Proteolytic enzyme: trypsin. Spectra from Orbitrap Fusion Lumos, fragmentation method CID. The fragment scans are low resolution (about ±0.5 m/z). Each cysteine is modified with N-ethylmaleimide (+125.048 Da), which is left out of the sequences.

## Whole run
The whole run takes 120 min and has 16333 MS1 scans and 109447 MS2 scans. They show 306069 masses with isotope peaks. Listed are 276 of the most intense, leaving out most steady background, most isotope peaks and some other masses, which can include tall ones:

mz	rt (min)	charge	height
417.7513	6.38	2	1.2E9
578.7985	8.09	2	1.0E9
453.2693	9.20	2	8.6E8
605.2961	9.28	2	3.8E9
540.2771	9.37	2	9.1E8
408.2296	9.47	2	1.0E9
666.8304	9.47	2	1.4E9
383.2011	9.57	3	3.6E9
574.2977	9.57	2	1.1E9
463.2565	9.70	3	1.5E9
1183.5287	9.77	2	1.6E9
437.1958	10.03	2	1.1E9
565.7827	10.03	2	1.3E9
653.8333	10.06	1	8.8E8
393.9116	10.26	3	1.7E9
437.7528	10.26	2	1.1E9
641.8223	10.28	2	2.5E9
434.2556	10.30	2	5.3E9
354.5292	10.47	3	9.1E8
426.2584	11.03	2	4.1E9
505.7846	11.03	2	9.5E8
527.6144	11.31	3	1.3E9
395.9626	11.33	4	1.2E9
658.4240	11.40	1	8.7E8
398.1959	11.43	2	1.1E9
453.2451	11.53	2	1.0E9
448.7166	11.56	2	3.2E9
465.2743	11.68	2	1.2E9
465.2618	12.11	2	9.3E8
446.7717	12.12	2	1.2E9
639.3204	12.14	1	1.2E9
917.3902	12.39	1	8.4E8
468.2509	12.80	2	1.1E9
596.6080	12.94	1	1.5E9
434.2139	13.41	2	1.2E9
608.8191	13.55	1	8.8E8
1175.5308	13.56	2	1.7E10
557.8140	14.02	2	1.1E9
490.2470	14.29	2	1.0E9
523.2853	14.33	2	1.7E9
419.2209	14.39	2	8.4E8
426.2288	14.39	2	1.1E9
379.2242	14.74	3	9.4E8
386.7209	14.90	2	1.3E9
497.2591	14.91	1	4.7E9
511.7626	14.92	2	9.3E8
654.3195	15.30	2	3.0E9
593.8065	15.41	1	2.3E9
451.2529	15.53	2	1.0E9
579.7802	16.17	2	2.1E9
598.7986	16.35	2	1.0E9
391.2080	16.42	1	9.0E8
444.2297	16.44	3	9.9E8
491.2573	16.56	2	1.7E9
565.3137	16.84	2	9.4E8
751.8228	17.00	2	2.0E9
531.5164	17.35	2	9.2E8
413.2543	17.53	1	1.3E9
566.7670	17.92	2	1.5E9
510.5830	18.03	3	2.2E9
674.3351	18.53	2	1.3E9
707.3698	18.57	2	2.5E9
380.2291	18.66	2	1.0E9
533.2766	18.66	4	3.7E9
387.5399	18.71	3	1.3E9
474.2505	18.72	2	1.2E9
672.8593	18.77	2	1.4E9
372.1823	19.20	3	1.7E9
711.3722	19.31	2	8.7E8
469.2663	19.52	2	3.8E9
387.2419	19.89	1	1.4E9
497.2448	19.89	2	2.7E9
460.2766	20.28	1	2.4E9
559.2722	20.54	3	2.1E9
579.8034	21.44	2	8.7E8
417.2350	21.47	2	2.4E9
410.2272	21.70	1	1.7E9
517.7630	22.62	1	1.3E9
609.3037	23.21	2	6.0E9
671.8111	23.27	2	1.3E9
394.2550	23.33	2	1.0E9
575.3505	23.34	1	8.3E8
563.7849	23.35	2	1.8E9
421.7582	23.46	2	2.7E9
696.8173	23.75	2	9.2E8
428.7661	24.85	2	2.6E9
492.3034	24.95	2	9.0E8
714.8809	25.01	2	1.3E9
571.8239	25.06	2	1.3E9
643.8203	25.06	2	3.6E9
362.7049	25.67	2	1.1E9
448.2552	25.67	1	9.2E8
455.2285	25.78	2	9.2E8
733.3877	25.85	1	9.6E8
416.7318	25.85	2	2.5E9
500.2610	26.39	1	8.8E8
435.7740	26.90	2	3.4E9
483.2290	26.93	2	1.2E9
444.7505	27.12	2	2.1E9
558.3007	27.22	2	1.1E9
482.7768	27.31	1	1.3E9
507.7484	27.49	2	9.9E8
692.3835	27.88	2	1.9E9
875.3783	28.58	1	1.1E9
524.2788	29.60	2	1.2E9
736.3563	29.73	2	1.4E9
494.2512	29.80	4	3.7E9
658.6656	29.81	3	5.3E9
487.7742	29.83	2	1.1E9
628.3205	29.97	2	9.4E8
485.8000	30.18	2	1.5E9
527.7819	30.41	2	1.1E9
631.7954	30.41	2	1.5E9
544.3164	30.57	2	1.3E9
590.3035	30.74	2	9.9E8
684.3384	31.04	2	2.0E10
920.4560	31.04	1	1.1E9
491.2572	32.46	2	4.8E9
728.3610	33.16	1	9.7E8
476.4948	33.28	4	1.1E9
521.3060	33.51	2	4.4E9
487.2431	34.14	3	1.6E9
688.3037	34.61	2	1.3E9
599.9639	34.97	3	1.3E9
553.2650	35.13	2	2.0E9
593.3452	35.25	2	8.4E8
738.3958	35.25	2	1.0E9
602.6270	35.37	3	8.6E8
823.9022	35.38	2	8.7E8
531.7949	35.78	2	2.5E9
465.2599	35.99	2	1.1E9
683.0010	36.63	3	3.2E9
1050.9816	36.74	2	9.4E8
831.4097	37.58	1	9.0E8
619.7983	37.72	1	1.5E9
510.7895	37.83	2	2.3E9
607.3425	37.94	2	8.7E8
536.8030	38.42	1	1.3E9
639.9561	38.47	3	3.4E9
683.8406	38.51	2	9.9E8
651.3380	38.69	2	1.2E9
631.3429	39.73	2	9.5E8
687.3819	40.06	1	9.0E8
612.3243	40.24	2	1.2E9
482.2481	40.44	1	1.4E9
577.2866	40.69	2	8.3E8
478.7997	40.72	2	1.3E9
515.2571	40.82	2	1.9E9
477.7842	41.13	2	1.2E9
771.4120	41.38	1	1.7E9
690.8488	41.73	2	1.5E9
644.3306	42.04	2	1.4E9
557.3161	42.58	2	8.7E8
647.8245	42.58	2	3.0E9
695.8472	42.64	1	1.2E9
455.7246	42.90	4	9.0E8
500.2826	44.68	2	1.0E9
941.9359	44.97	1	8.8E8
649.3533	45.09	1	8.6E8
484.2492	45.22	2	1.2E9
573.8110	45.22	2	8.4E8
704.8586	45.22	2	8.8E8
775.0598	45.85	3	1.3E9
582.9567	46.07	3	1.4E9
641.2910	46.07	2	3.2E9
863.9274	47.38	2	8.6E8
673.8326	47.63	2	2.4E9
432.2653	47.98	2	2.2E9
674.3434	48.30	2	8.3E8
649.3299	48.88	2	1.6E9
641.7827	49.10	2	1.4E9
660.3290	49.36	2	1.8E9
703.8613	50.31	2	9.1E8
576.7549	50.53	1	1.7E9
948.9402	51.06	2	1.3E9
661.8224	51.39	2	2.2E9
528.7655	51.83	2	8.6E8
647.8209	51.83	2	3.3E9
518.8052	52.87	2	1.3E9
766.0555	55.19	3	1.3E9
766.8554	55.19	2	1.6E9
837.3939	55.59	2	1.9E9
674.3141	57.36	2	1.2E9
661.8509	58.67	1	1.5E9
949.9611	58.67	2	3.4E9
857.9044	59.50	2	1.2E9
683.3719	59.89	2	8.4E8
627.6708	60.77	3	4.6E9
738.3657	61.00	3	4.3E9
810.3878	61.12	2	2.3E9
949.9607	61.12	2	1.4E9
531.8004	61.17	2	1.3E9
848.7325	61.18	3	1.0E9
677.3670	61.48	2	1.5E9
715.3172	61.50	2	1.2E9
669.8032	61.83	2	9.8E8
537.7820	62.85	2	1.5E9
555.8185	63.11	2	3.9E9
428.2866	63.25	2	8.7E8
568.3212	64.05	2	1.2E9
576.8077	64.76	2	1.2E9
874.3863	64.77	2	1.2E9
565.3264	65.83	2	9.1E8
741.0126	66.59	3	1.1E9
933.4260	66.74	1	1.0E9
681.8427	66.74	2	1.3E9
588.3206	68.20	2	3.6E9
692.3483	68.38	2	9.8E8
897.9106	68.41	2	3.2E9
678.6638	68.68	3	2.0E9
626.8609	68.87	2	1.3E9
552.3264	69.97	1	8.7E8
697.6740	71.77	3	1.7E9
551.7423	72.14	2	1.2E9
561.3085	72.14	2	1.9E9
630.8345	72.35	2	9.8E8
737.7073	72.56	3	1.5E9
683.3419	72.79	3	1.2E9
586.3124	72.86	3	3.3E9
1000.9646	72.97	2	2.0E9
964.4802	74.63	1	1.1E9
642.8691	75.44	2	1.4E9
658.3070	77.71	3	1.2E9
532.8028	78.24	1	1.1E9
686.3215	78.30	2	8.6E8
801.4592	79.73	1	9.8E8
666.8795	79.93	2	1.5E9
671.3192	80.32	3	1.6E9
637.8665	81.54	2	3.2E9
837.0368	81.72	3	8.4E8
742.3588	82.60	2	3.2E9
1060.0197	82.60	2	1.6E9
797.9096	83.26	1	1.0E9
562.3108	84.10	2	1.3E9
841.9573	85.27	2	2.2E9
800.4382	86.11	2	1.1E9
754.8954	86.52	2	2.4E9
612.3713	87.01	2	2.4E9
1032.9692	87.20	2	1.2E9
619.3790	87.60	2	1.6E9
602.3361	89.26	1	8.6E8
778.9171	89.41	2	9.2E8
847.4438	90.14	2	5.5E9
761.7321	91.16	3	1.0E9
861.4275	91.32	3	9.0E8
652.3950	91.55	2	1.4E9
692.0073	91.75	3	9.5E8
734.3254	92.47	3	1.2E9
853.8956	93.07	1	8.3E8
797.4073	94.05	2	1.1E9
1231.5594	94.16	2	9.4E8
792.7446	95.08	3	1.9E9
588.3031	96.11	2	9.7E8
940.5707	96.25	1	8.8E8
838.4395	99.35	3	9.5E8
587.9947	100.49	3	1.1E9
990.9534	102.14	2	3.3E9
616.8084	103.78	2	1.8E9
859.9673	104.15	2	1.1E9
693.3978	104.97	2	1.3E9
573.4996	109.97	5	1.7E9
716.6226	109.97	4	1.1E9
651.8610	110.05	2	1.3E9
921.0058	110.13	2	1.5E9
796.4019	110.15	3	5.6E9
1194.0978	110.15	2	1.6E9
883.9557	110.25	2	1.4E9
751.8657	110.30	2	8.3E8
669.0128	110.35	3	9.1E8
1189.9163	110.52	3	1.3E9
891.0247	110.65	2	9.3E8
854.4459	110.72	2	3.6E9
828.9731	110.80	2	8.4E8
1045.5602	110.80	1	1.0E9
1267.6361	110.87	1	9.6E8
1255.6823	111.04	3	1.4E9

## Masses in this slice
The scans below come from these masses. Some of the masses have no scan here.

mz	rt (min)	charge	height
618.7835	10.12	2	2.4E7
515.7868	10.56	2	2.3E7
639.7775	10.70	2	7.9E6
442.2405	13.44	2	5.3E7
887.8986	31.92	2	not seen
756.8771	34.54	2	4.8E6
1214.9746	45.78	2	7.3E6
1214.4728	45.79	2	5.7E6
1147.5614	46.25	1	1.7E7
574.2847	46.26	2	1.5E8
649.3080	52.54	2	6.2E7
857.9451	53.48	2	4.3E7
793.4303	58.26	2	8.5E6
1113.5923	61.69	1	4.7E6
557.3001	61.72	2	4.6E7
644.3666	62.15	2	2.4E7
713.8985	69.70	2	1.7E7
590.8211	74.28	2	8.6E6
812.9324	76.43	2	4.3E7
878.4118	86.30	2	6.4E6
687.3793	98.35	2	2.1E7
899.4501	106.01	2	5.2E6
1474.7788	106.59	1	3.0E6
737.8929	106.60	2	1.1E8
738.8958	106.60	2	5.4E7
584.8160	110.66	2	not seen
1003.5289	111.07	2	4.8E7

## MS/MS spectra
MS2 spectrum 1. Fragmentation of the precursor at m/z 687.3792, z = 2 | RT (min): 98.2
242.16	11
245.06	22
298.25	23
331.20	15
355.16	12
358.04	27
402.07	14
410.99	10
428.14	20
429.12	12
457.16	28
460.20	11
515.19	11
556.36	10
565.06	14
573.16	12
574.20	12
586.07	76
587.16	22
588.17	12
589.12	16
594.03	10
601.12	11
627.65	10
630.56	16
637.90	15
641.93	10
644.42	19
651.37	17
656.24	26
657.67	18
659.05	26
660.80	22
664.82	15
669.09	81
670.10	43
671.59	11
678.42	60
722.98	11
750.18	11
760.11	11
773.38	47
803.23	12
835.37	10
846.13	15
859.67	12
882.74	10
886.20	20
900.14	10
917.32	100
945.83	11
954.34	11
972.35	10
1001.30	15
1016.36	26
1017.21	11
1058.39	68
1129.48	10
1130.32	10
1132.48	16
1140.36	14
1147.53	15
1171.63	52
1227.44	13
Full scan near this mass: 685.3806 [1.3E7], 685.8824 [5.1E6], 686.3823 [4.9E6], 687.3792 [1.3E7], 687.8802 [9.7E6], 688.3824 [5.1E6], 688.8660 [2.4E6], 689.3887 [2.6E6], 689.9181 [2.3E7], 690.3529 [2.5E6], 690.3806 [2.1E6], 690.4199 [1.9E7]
Interpreted peaks:
245.06 b2
358.04 b3
402.07 y7 2+
457.16 b4
460.20 y4
589.12 y5
678.42 p-H2O 2+
803.23 y7
917.32 y8
1016.36 y9
1017.21 y9 M+1
1129.48 y10
1140.36 b10
1227.44 b11
Top candidate: DELVNTIEILSK, confident

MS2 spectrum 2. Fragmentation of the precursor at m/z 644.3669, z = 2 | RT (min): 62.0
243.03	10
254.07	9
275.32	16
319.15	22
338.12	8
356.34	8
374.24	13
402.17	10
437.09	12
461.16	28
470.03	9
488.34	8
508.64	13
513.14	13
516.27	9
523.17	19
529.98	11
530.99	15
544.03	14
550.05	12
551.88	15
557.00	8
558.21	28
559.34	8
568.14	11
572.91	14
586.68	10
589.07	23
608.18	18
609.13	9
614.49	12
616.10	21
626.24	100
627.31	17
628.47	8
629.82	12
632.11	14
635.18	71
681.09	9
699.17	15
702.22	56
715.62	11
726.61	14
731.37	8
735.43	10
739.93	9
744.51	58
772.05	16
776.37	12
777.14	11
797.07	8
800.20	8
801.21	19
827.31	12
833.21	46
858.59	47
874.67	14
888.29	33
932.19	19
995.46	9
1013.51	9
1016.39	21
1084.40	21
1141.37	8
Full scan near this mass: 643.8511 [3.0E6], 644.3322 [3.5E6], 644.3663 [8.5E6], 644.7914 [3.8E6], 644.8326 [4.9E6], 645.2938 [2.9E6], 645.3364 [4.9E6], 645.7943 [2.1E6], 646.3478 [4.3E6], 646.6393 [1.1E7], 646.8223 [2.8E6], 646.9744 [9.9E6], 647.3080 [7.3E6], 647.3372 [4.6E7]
Interpreted peaks:
254.07 b3-H2O
374.24 y4
461.16 y5
470.03 b5-NH3
508.64 y10 2+
558.21 y11 2+ or a6
568.14 b6-H2O
589.07 y6
635.18 p-H2O 2+
699.17 b7
702.22 y7
801.21 y8
827.31 b8
888.29 y9
995.46 b10-H2O
1013.51 b10
1016.39 y10
1084.40 b11
1141.37 b12
Top candidate: ATVQSVLQSVAGK, confident

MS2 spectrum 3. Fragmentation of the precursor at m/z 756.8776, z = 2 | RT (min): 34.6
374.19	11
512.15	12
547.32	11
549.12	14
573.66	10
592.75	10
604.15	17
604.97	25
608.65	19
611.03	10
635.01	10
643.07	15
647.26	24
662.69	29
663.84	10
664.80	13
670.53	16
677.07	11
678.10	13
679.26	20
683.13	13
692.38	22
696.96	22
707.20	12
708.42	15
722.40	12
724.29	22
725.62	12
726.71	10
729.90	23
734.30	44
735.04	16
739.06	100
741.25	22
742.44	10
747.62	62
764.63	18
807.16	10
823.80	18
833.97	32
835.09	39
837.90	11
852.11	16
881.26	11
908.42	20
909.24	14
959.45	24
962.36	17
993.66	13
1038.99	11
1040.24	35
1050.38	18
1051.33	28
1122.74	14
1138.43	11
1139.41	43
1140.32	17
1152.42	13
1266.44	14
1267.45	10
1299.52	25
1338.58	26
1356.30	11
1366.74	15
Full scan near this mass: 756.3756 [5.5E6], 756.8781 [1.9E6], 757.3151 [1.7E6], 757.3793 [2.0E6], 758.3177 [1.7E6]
Interpreted peaks:
374.19 y3
549.12 b5
604.15 y5
678.10 b6
747.62 p-H2O 2+
833.97 y7
908.42 b8
909.24 b8 M+1
1050.38 y9
1138.43 b10
1266.44 b11
1267.45 b11 M+1
Top candidate: GRFTSEMVMVQAR with an M+1 precursor, possible

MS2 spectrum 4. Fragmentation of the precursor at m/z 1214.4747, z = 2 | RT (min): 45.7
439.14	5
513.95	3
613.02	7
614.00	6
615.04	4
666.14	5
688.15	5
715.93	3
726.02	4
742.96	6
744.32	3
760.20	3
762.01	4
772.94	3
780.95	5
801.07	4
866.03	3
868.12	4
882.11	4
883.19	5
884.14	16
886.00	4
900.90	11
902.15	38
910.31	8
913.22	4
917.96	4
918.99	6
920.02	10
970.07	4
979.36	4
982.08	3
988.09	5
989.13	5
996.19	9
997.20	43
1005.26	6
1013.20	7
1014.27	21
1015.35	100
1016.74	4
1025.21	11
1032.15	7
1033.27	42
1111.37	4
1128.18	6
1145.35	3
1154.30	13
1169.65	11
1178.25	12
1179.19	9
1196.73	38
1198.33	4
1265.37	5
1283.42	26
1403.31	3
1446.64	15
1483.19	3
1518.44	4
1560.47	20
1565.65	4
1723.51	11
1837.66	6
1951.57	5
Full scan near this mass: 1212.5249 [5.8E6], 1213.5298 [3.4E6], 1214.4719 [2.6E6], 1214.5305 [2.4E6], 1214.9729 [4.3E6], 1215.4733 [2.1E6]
Interpreted peaks:
439.14 y3
666.14 y5
688.15 b6-NH3
868.12 b7
910.31 y7
982.08 b8
1025.21 y8
1128.18 b9-NH3
1145.35 b9
1154.30 y9
1265.37 y10-H2O
1283.42 y10
1403.31 b11
1446.64 y11
1518.44 b12
1560.47 y12
1723.51 y13
1837.66 y14
1951.57 y15
Top candidate: MDTENNYNYEEDEDNLYEK, confident

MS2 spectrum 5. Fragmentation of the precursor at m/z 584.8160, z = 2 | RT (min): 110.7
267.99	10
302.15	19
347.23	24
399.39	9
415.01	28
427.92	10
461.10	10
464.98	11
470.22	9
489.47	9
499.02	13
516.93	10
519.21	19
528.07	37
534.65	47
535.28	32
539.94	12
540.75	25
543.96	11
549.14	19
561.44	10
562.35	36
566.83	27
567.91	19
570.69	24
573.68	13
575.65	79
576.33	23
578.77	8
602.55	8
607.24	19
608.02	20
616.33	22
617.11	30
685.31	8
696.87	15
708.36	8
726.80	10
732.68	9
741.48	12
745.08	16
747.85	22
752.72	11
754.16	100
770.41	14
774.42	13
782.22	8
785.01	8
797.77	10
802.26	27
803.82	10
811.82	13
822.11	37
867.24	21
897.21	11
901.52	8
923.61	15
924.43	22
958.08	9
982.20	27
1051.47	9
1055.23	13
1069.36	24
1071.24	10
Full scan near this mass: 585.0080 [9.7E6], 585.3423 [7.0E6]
Interpreted peaks:
347.23 y3
415.01 b4
543.96 b5-H2O
575.65 p-H2O 2+
607.24 y5
754.16 y6
822.11 b7
867.24 y7
982.20 y8
Top candidate: DADLFFLSLK, probable

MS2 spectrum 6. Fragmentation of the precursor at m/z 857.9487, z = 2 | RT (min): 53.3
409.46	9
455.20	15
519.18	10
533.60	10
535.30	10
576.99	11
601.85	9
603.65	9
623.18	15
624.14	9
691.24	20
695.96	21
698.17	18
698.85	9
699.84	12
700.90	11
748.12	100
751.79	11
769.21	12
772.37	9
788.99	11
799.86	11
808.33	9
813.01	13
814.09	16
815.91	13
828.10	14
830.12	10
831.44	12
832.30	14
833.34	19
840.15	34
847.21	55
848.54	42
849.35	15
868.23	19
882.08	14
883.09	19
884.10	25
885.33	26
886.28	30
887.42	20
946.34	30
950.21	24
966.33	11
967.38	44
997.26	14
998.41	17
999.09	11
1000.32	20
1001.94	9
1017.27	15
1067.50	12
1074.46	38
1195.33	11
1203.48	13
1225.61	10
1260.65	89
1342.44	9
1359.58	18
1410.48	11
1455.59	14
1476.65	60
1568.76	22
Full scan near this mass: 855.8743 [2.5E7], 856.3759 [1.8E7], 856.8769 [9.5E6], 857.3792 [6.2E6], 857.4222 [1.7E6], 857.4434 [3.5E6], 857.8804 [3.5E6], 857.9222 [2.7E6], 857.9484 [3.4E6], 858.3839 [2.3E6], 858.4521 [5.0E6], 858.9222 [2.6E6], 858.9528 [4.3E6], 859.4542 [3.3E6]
Interpreted peaks:
455.20 b5
623.18 b7-H2O
691.24 y6
698.17 b8
748.12 y7
769.21 b9
772.37 y16 2+
847.21 y8
848.54 p-H2O 2+
868.23 b10
946.34 y9
967.38 b11
1074.46 y11
1203.48 y12
1225.61 b14
1260.65 y13
1359.58 y14
1455.59 b16
1568.76 b17
Top candidate: GNAIVGEGAVVGNSTELK, confident

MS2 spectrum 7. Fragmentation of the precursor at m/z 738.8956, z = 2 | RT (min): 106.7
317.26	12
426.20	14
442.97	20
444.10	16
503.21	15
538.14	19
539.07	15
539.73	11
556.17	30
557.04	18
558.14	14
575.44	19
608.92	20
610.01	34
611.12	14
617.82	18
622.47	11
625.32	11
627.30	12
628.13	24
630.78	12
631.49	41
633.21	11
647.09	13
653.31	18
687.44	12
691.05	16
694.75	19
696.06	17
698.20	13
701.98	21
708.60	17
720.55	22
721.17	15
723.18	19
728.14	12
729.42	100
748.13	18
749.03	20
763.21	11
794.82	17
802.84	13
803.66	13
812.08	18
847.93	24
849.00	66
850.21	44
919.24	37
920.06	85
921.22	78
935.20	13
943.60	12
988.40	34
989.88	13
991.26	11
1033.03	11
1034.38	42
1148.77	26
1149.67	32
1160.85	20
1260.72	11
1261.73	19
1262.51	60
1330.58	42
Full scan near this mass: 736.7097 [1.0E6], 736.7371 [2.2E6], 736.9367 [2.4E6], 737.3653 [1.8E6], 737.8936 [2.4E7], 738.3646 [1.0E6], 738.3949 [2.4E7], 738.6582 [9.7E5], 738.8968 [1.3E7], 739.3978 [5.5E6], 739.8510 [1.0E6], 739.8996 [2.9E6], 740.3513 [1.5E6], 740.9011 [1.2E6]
Interpreted peaks:
317.26 y3
442.97 b4
503.21 y4
538.14 b5-H2O
556.17 b5
627.30 b6
630.78 y11 2+
687.44 y12 2+
728.14 b7
919.24 y8
Top candidate: TILDIATDEWGIK with an M+2 precursor, confident

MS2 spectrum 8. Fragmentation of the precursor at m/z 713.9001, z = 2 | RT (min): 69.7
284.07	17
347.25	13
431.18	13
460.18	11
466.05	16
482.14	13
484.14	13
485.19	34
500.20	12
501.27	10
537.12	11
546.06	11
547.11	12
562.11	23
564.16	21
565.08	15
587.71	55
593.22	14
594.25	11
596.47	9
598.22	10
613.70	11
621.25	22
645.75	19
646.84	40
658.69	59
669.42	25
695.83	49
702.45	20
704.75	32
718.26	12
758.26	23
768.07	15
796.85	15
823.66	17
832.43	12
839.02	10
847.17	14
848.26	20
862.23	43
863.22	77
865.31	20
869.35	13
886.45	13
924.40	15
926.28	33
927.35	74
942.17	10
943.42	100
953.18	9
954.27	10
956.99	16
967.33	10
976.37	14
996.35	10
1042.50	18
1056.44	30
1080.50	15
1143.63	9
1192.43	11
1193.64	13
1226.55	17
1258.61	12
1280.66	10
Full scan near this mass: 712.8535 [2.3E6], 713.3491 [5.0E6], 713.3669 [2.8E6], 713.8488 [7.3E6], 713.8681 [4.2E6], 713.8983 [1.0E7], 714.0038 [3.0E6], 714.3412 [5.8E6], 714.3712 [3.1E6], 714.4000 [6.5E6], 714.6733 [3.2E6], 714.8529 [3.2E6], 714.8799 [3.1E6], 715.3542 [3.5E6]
Interpreted peaks:
284.07 b3
347.25 y3
460.18 y4
466.05 b5-H2O
484.14 b5
704.75 p-H2O 2+
758.26 y7
886.45 y8
943.42 y9
967.33 b10
1042.50 y10
1080.50 b11
1143.63 y11
1193.64 b12
1258.61 y12
1280.66 b13
Top candidate: PADTVGQVAQILSK, confident

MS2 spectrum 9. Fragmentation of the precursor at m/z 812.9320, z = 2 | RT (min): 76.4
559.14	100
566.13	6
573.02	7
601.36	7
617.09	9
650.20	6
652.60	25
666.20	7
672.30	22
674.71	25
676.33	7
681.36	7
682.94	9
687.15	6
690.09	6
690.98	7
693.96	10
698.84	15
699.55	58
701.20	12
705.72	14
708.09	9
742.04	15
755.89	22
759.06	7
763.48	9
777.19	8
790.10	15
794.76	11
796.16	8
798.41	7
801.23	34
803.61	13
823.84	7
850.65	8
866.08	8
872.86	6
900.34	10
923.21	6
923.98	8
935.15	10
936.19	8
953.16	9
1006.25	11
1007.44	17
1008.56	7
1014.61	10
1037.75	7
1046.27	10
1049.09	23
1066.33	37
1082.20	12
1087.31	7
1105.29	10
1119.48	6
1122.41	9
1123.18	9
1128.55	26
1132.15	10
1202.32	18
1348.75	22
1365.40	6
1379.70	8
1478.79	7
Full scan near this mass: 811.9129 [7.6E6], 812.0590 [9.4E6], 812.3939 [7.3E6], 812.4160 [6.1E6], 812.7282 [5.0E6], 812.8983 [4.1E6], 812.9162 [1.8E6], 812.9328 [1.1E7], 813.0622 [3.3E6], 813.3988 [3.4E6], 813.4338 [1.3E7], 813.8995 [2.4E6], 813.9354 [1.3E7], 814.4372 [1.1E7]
Interpreted peaks:
559.14 y5
672.30 y6
674.71 y12 2+
708.09 b6-NH3
796.16 a7
801.23 y7
803.61 p-H2O 2+
900.34 y8
935.15 b8-H2O
953.16 b8
1014.61 y9
1066.33 b9
1128.55 y10
1348.75 y12
1365.40 b12
1478.79 b13
Top candidate: IYGYNNVEIPTTLK, confident

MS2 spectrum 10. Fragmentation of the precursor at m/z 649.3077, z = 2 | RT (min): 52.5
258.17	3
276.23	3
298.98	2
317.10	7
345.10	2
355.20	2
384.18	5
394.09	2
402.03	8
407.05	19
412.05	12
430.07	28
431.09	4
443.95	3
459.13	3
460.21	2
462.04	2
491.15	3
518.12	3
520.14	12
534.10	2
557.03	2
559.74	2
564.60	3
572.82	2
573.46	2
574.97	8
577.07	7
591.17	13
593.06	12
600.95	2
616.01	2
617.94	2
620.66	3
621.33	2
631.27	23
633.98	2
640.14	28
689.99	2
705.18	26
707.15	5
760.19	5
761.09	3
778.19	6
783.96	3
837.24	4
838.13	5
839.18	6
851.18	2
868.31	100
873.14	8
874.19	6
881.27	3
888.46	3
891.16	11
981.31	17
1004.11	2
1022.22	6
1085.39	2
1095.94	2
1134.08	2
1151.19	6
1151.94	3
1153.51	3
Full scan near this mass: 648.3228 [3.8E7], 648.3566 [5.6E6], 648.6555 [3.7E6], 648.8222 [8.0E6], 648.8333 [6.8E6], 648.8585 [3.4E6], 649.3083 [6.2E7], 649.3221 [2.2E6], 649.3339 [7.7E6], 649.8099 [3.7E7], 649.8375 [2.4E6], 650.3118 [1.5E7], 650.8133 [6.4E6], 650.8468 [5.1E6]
Interpreted peaks:
298.98 b4-H2O
317.10 b4
402.03 a5
407.05 y3
412.05 b5-H2O
430.07 b5
431.09 b5 M+1
491.15 y8 2+
520.14 y4
574.97 b6-H2O
591.17 y5
593.06 b6
620.66 y11 2+
640.14 p-H2O 2+
705.18 y6
707.15 b7
760.19 b8-H2O
778.19 b8
851.18 y7-NH3
868.31 y7
891.16 b9
981.31 y8
1022.22 b10
1153.51 y10
Top candidate: GSGDIYNALMEK, confident

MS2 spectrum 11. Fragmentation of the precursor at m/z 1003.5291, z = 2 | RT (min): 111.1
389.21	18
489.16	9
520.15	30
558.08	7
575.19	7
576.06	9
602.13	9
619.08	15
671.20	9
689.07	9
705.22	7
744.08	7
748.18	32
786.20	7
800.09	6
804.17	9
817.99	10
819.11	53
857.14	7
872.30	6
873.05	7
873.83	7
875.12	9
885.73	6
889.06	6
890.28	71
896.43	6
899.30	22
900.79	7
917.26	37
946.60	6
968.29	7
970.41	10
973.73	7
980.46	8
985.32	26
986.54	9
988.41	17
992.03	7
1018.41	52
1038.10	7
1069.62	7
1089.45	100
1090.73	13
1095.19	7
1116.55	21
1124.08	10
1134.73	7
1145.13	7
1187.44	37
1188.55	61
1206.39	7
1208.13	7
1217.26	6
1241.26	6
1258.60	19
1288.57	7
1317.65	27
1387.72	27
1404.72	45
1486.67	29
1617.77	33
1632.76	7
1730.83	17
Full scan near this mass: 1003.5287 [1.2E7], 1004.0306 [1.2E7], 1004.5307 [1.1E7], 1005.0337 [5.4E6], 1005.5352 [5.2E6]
Interpreted peaks:
389.21 y3
489.16 b4
520.15 y4
602.13 b5 or y5-NH3
619.08 y5
671.20 b6-H2O
689.07 b6
748.18 y6
819.11 y7
872.30 y8-H2O
890.28 y8
899.30 b8-H2O
917.26 b8
970.41 b9-H2O
988.41 b9
1018.41 y9
1089.45 y10
1116.55 b10
1187.44 b11
1188.55 y11
1258.60 b12
1317.65 y12
1387.72 b13
1404.72 y13
1486.67 b14
1617.77 b15
1632.76 y15
1730.83 b16
Top candidate: LFIDLSEVAQAAEVMIEK, confident

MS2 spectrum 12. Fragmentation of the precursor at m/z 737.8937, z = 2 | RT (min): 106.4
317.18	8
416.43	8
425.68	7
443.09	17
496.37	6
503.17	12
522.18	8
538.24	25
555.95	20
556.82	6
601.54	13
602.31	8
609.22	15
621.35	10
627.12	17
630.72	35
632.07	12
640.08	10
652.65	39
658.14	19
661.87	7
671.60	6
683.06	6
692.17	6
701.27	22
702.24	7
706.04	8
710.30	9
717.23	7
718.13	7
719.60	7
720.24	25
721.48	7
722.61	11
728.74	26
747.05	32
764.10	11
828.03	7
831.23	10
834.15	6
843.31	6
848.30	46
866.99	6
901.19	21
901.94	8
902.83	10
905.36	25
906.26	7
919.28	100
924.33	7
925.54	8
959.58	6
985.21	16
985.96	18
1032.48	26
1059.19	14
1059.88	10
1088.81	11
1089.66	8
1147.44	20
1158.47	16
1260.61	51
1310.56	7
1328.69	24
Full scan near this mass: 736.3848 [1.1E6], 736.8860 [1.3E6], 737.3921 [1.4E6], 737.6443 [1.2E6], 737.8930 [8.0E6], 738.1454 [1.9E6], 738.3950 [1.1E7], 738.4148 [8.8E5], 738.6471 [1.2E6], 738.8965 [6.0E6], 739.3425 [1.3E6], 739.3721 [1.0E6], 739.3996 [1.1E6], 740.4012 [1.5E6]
Interpreted peaks:
317.18 y3
443.09 b4
503.17 y4
538.24 b5-H2O
609.22 b6-H2O
627.12 b6
630.72 y11 2+
632.07 y5
710.30 b7-H2O
728.74 p-H2O 2+
747.05 y6
831.23 y7-NH3
843.31 b8
848.30 y7
919.28 y8
1032.48 y9
1147.44 y10
1158.47 b10
1260.61 y11
1310.56 b12-H2O
1328.69 b12
Top candidate: TILDIATDEWGIK, confident

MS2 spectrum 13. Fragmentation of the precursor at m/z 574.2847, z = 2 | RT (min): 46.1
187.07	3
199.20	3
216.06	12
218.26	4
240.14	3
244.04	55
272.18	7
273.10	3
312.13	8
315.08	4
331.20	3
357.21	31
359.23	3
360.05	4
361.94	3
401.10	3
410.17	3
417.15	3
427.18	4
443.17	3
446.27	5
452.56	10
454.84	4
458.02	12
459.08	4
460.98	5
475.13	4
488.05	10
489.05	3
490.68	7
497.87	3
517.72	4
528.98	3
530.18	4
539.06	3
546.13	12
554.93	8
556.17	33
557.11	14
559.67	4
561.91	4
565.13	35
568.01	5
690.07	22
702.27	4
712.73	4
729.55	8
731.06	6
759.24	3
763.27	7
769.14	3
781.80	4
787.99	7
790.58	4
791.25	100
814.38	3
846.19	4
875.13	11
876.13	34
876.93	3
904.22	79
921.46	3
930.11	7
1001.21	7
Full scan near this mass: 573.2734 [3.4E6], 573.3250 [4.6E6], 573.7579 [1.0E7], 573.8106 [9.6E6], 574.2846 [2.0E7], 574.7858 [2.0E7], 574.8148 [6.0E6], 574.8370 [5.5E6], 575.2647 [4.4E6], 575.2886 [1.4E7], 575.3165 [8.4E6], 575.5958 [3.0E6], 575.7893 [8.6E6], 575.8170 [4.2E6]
Interpreted peaks:
216.06 a2
244.04 b2
331.20 y3
357.21 b3
452.56 y8 2+
458.02 b4
459.08 b4 M+1
546.13 y9 2+
565.13 p-H2O 2+
690.07 y6
702.27 b6
791.25 y7
904.22 y8
930.11 b8
1001.21 b9
Top candidate: GWITDEDIAK, confident

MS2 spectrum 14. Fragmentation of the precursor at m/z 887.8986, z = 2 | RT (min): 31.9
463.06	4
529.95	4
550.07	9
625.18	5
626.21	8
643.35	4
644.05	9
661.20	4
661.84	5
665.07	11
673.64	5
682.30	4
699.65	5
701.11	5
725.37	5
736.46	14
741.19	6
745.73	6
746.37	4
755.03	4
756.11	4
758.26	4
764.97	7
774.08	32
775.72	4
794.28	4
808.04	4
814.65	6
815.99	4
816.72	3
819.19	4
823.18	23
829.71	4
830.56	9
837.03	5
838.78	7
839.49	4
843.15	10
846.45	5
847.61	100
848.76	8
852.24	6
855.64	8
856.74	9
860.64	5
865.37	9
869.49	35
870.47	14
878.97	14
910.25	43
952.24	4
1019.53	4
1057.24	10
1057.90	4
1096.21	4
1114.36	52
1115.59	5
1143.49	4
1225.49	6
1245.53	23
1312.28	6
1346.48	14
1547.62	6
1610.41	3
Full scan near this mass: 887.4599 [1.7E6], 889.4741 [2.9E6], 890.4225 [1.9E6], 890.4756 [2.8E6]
Interpreted peaks:
463.06 y5
529.95 b6
550.07 y6
643.35 b7-H2O
644.05 b7-NH3
661.20 b7
665.07 y7
673.64 y14 2+
701.11 b8-NH3
736.46 y8
745.73 y16 2+
774.08 y17 2+
823.18 y9
830.56 y18 2+
865.37 b9
878.97 p-H2O 2+
910.25 y10
952.24 b10
1057.24 y11
1096.21 y12-H2O
1114.36 y12
1225.49 b13
1245.53 y13
1312.28 b14
1346.48 y14
1547.62 y17
1610.41 b18-H2O
Top candidate: NLGGSTMGFSSADSSSAAK, confident

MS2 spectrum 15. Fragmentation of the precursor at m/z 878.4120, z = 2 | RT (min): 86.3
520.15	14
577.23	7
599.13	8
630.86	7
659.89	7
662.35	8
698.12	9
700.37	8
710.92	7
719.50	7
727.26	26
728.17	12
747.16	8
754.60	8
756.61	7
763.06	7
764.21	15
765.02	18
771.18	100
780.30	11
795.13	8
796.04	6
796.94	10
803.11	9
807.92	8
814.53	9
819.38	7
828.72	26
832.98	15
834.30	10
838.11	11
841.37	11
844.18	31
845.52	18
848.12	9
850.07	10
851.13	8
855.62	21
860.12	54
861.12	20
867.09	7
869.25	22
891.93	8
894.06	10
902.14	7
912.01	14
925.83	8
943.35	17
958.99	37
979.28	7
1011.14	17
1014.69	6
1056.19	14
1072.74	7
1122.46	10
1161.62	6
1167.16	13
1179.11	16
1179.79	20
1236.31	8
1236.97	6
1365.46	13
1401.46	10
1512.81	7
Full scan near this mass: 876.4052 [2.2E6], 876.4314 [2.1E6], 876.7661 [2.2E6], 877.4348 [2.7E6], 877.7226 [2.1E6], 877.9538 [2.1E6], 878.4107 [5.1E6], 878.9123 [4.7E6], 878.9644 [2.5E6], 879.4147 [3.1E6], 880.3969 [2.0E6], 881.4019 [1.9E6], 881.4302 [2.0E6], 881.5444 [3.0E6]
Interpreted peaks:
577.23 b4
765.02 y13 2+
771.18 y6-NH3
780.30 b6-NH3
845.52 y7
869.25 p-H2O 2+
902.14 y8
958.99 y9
1122.46 y10
1365.46 y12
Top candidate: LNYWGYGGGYYFAPK, probable

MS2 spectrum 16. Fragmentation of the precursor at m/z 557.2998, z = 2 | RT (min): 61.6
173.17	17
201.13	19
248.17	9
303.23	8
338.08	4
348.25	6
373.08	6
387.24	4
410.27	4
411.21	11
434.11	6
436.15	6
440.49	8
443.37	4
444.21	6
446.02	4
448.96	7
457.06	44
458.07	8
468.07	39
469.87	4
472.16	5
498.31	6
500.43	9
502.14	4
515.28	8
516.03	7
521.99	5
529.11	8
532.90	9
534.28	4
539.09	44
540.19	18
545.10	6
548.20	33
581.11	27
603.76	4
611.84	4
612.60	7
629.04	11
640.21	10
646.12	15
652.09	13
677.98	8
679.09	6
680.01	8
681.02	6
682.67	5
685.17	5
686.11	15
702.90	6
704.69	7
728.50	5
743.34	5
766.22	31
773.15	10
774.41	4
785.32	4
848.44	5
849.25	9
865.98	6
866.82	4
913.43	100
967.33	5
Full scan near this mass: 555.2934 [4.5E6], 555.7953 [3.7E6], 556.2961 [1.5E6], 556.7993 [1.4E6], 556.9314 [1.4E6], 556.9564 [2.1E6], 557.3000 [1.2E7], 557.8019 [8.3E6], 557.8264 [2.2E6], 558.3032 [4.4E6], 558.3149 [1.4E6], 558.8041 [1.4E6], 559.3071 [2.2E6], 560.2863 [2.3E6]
Interpreted peaks:
173.17 a2
201.13 b2
248.17 y2
411.21 y3
434.11 a4
457.06 y8 2+
468.07 y4
516.03 b5-NH3
532.90 b5
548.20 p-H2O 2+
581.11 y5
629.04 b6-NH3
646.12 b6
652.09 y6
685.17 b7-H2O
686.11 b7-NH3
766.22 y7
849.25 b8-NH3
913.43 y8
967.33 b9
Top candidate: SLFNALGYTK, confident

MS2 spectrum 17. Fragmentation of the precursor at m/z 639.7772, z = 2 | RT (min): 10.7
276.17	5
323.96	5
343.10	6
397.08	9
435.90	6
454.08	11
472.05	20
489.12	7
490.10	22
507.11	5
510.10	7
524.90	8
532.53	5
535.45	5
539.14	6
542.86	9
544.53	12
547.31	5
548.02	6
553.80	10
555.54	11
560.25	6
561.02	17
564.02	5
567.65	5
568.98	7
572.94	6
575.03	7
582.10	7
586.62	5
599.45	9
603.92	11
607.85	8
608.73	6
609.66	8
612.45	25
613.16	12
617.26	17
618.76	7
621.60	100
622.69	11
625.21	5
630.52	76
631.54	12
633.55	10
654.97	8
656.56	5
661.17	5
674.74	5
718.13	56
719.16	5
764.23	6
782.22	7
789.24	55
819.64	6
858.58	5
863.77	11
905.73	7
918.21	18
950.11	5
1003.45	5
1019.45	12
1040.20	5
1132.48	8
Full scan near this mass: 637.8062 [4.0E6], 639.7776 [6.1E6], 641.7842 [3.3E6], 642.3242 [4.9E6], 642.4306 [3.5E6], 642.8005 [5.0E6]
Interpreted peaks:
343.10 b4-H2O
397.08 y3
472.05 b5-H2O
490.10 b5
510.10 y9 2+
553.80 y10 2+
560.25 y4
561.02 b6
582.10 y11 2+
630.52 p-H2O 2+
661.17 y5
718.13 y6
789.24 y7
918.21 y8
1019.45 y9
1132.48 b11
Top candidate: DGSTEAGTYSYK, confident

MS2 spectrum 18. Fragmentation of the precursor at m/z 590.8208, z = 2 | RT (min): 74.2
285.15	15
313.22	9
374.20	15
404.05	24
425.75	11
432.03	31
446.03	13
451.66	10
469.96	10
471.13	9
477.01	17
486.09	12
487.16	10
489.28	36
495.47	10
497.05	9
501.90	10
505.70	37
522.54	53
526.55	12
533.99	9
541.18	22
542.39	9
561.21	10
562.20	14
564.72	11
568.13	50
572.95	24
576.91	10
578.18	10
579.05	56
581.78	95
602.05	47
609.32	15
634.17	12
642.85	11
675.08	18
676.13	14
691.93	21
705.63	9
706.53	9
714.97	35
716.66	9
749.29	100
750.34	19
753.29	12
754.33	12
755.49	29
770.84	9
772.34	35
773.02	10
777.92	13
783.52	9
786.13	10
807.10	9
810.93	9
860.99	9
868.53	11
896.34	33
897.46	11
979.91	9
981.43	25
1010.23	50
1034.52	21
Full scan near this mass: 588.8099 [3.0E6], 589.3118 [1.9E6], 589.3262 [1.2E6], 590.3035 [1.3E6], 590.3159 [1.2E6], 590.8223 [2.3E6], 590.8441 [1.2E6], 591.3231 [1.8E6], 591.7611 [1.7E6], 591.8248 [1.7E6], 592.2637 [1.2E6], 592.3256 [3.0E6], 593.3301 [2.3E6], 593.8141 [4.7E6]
Interpreted peaks:
285.15 b3
374.20 y3
404.05 a4
432.03 b4
489.28 y4
505.70 y8 2+
541.18 y9 2+
561.21 b5-H2O
562.20 b5-NH3
579.05 b5
581.78 p-H2O 2+
602.05 y5
749.29 y6
750.34 y6 M+1
807.10 b7
896.34 y7
897.46 y7 M+1
1010.23 y8
1034.52 b9
Top candidate: VANFFIDNLK, confident

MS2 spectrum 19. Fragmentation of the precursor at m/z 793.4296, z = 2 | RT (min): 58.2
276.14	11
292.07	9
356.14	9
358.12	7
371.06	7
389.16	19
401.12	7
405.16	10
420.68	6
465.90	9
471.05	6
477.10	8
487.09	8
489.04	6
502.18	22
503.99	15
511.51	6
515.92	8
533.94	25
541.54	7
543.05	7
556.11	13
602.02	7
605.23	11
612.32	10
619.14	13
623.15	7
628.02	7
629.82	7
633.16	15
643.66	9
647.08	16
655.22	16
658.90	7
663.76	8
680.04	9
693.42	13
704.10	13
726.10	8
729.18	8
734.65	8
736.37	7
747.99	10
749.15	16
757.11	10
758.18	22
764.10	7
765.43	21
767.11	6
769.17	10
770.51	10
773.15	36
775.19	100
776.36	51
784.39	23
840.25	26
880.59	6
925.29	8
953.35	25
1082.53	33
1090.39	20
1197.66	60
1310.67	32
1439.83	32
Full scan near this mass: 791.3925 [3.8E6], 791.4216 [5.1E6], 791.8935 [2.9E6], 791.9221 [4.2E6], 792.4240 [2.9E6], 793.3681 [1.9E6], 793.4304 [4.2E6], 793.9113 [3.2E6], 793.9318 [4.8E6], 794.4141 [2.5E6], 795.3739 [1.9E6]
Interpreted peaks:
276.14 y2
371.06 y3-H2O
389.16 y3
420.68 b8 2+
477.10 b9 2+
487.09 y4-NH3
503.99 y4
515.92 y9 2+
556.11 b5
633.16 y5
655.22 b6
729.18 y6-NH3
769.17 b7
784.39 p-H2O 2+
840.25 b8
925.29 a9
953.35 b9
1082.53 b10
1197.66 b11
1310.67 b12
1439.83 b13
Top candidate: RVNSVVNALEDIEK, confident

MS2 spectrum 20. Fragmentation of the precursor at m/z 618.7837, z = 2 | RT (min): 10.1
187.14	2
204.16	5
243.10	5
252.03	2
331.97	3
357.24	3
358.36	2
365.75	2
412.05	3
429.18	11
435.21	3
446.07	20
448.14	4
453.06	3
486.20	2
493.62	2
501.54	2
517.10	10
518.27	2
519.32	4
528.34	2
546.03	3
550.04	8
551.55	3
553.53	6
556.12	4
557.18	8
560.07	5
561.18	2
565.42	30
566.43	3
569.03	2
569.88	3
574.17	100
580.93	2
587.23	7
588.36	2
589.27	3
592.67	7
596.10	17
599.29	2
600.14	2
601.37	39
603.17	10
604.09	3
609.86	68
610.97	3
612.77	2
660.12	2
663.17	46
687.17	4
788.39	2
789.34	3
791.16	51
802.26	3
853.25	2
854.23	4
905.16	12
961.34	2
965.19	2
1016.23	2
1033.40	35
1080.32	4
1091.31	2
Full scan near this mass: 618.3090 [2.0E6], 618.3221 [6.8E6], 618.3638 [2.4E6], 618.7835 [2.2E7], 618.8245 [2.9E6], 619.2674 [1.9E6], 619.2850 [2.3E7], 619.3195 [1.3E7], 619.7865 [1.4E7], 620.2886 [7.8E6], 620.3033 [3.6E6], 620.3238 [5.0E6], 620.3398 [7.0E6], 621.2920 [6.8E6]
Interpreted peaks:
204.16 y2
331.97 y3
429.18 y4-NH3
435.21 b3
446.07 y4
517.10 b8 2+
550.04 b4
556.12 y5-H2O
557.18 y5-NH3
574.17 y5
609.86 p-H2O 2+
663.17 b5
687.17 y6
791.16 b6
802.26 y7
905.16 b7
965.19 y8
1033.40 b8
1080.32 y9
Top candidate: RDYDIQNQNA, confident

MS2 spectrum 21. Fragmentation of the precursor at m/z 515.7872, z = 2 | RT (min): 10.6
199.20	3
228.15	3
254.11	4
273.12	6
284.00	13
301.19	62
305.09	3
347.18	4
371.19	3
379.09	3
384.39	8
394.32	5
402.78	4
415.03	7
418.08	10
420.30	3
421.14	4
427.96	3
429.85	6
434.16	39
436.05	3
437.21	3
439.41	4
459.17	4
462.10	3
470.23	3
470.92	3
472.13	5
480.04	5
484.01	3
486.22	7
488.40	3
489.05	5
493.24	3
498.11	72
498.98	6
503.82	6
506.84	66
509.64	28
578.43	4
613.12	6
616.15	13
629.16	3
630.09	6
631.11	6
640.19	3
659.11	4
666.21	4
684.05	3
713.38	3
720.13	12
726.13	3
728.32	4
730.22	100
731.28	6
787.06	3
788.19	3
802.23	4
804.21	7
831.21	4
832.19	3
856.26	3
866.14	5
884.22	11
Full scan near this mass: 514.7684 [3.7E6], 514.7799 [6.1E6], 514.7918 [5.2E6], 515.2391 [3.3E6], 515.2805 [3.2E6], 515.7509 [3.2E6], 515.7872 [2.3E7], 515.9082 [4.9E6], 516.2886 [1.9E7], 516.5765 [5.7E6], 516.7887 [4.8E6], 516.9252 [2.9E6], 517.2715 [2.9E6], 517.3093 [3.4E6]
Interpreted peaks:
273.12 a2
284.00 b2-NH3
301.19 b2
347.18 y3
415.03 b3
418.08 y4
434.16 y8 2+
506.84 p-H2O 2+
613.12 b5
616.15 y6
666.21 b6-H2O
684.05 b6
730.22 y7
731.28 y7 M+1
884.22 b8
Top candidate: YHNVVASIK, confident

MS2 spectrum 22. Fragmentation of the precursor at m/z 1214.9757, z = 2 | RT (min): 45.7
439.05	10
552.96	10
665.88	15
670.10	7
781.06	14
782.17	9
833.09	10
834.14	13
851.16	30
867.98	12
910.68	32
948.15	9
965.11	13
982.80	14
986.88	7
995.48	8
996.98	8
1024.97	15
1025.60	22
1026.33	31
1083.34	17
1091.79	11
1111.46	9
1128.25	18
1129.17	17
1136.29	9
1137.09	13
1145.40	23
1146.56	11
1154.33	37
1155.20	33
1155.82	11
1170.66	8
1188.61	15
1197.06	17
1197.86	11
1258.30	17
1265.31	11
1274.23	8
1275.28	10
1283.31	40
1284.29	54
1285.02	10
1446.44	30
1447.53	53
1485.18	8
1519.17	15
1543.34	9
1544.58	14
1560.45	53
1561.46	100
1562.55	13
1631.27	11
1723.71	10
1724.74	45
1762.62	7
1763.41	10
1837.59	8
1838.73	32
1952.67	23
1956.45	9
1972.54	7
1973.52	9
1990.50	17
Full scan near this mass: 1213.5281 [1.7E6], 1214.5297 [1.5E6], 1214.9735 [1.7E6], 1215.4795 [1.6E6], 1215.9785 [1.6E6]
Interpreted peaks:
439.05 y3
781.06 y6 or y12 2+
851.16 b7-NH3
867.98 b7
965.11 b8-NH3
1128.25 b9-NH3
1136.29 y9-H2O
1145.40 b9
1146.56 b9 M+1
1154.33 y9
1155.20 y9 M+1
1265.31 y10-H2O
1274.23 b10
1283.31 y10
1446.44 y11
1560.45 y12
1723.71 y13
1762.62 b14
1837.59 y14
1972.54 b16-NH3
1973.52 b16-NH3 M+1
Top candidate: MDTENNYNYEEDEDNLYEK with an M+1 precursor, probable; alternatively MDTENNYN(deam)YEEDEDNLYEK, unlikely

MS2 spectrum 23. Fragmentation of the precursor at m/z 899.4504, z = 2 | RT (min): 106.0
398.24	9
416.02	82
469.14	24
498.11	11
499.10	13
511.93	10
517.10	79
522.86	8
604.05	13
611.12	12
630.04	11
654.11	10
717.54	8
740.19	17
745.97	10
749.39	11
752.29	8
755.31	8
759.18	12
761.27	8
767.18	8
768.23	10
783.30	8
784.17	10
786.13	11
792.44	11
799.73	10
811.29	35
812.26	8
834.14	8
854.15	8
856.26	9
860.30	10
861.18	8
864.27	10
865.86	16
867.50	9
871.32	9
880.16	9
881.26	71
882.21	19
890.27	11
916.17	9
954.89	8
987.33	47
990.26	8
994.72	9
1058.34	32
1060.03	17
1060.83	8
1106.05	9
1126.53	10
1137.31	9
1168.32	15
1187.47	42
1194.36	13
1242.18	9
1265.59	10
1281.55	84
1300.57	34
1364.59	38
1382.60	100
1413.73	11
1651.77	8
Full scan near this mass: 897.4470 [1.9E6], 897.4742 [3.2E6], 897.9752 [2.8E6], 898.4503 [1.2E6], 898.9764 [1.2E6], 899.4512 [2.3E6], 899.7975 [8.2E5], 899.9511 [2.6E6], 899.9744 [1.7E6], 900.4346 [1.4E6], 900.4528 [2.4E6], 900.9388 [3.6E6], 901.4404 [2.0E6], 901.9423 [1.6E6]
Interpreted peaks:
416.02 y4
498.11 b5
499.10 y5-H2O
517.10 y5
611.12 b6
630.04 y6
740.19 b7
759.18 y7
783.30 a8 or y14-H2O 2+
792.44 y14 2+
811.29 b8
812.26 b8 M+1
890.27 p-H2O 2+
987.33 y8
1058.34 y9
1168.32 b10
1187.47 y10
1281.55 b11
1300.57 y11
1364.59 b12-H2O
1382.60 b12
1413.73 y12
1651.77 b15
Top candidate: VDVAILEACEITPDGK, confident

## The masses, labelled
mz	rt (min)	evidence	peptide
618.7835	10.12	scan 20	RDYDIQNQNA
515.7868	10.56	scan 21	YHNVVASIK
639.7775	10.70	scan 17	DGSTEAGTYSYK
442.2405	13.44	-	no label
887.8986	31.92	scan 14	NLGGSTMGFSSADSSSAAK
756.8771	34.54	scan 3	GRFTSEMVMVQAR with an M+1 precursor (uncertain)
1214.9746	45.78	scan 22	MDTENNYNYEEDEDNLYEK with an M+1 precursor
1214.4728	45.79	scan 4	MDTENNYNYEEDEDNLYEK
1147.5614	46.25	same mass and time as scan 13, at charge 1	GWITDEDIAK
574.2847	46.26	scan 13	GWITDEDIAK
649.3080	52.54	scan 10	GSGDIYNALMEK
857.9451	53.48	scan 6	GNAIVGEGAVVGNSTELK
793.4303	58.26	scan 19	RVNSVVNALEDIEK
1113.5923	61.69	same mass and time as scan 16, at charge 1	SLFNALGYTK
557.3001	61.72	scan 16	SLFNALGYTK
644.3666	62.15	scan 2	ATVQSVLQSVAGK
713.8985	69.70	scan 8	PADTVGQVAQILSK
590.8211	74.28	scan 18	VANFFIDNLK
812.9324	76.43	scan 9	IYGYNNVEIPTTLK
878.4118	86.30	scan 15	LNYWGYGGGYYFAPK
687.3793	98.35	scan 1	DELVNTIEILSK
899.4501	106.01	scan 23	VDVAILEACEITPDGK
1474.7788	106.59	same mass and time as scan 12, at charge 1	TILDIATDEWGIK
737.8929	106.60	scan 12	TILDIATDEWGIK
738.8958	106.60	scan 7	TILDIATDEWGIK with an M+2 precursor
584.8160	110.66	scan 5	DADLFFLSLK
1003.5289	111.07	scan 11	LFIDLSEVAQAAEVMIEK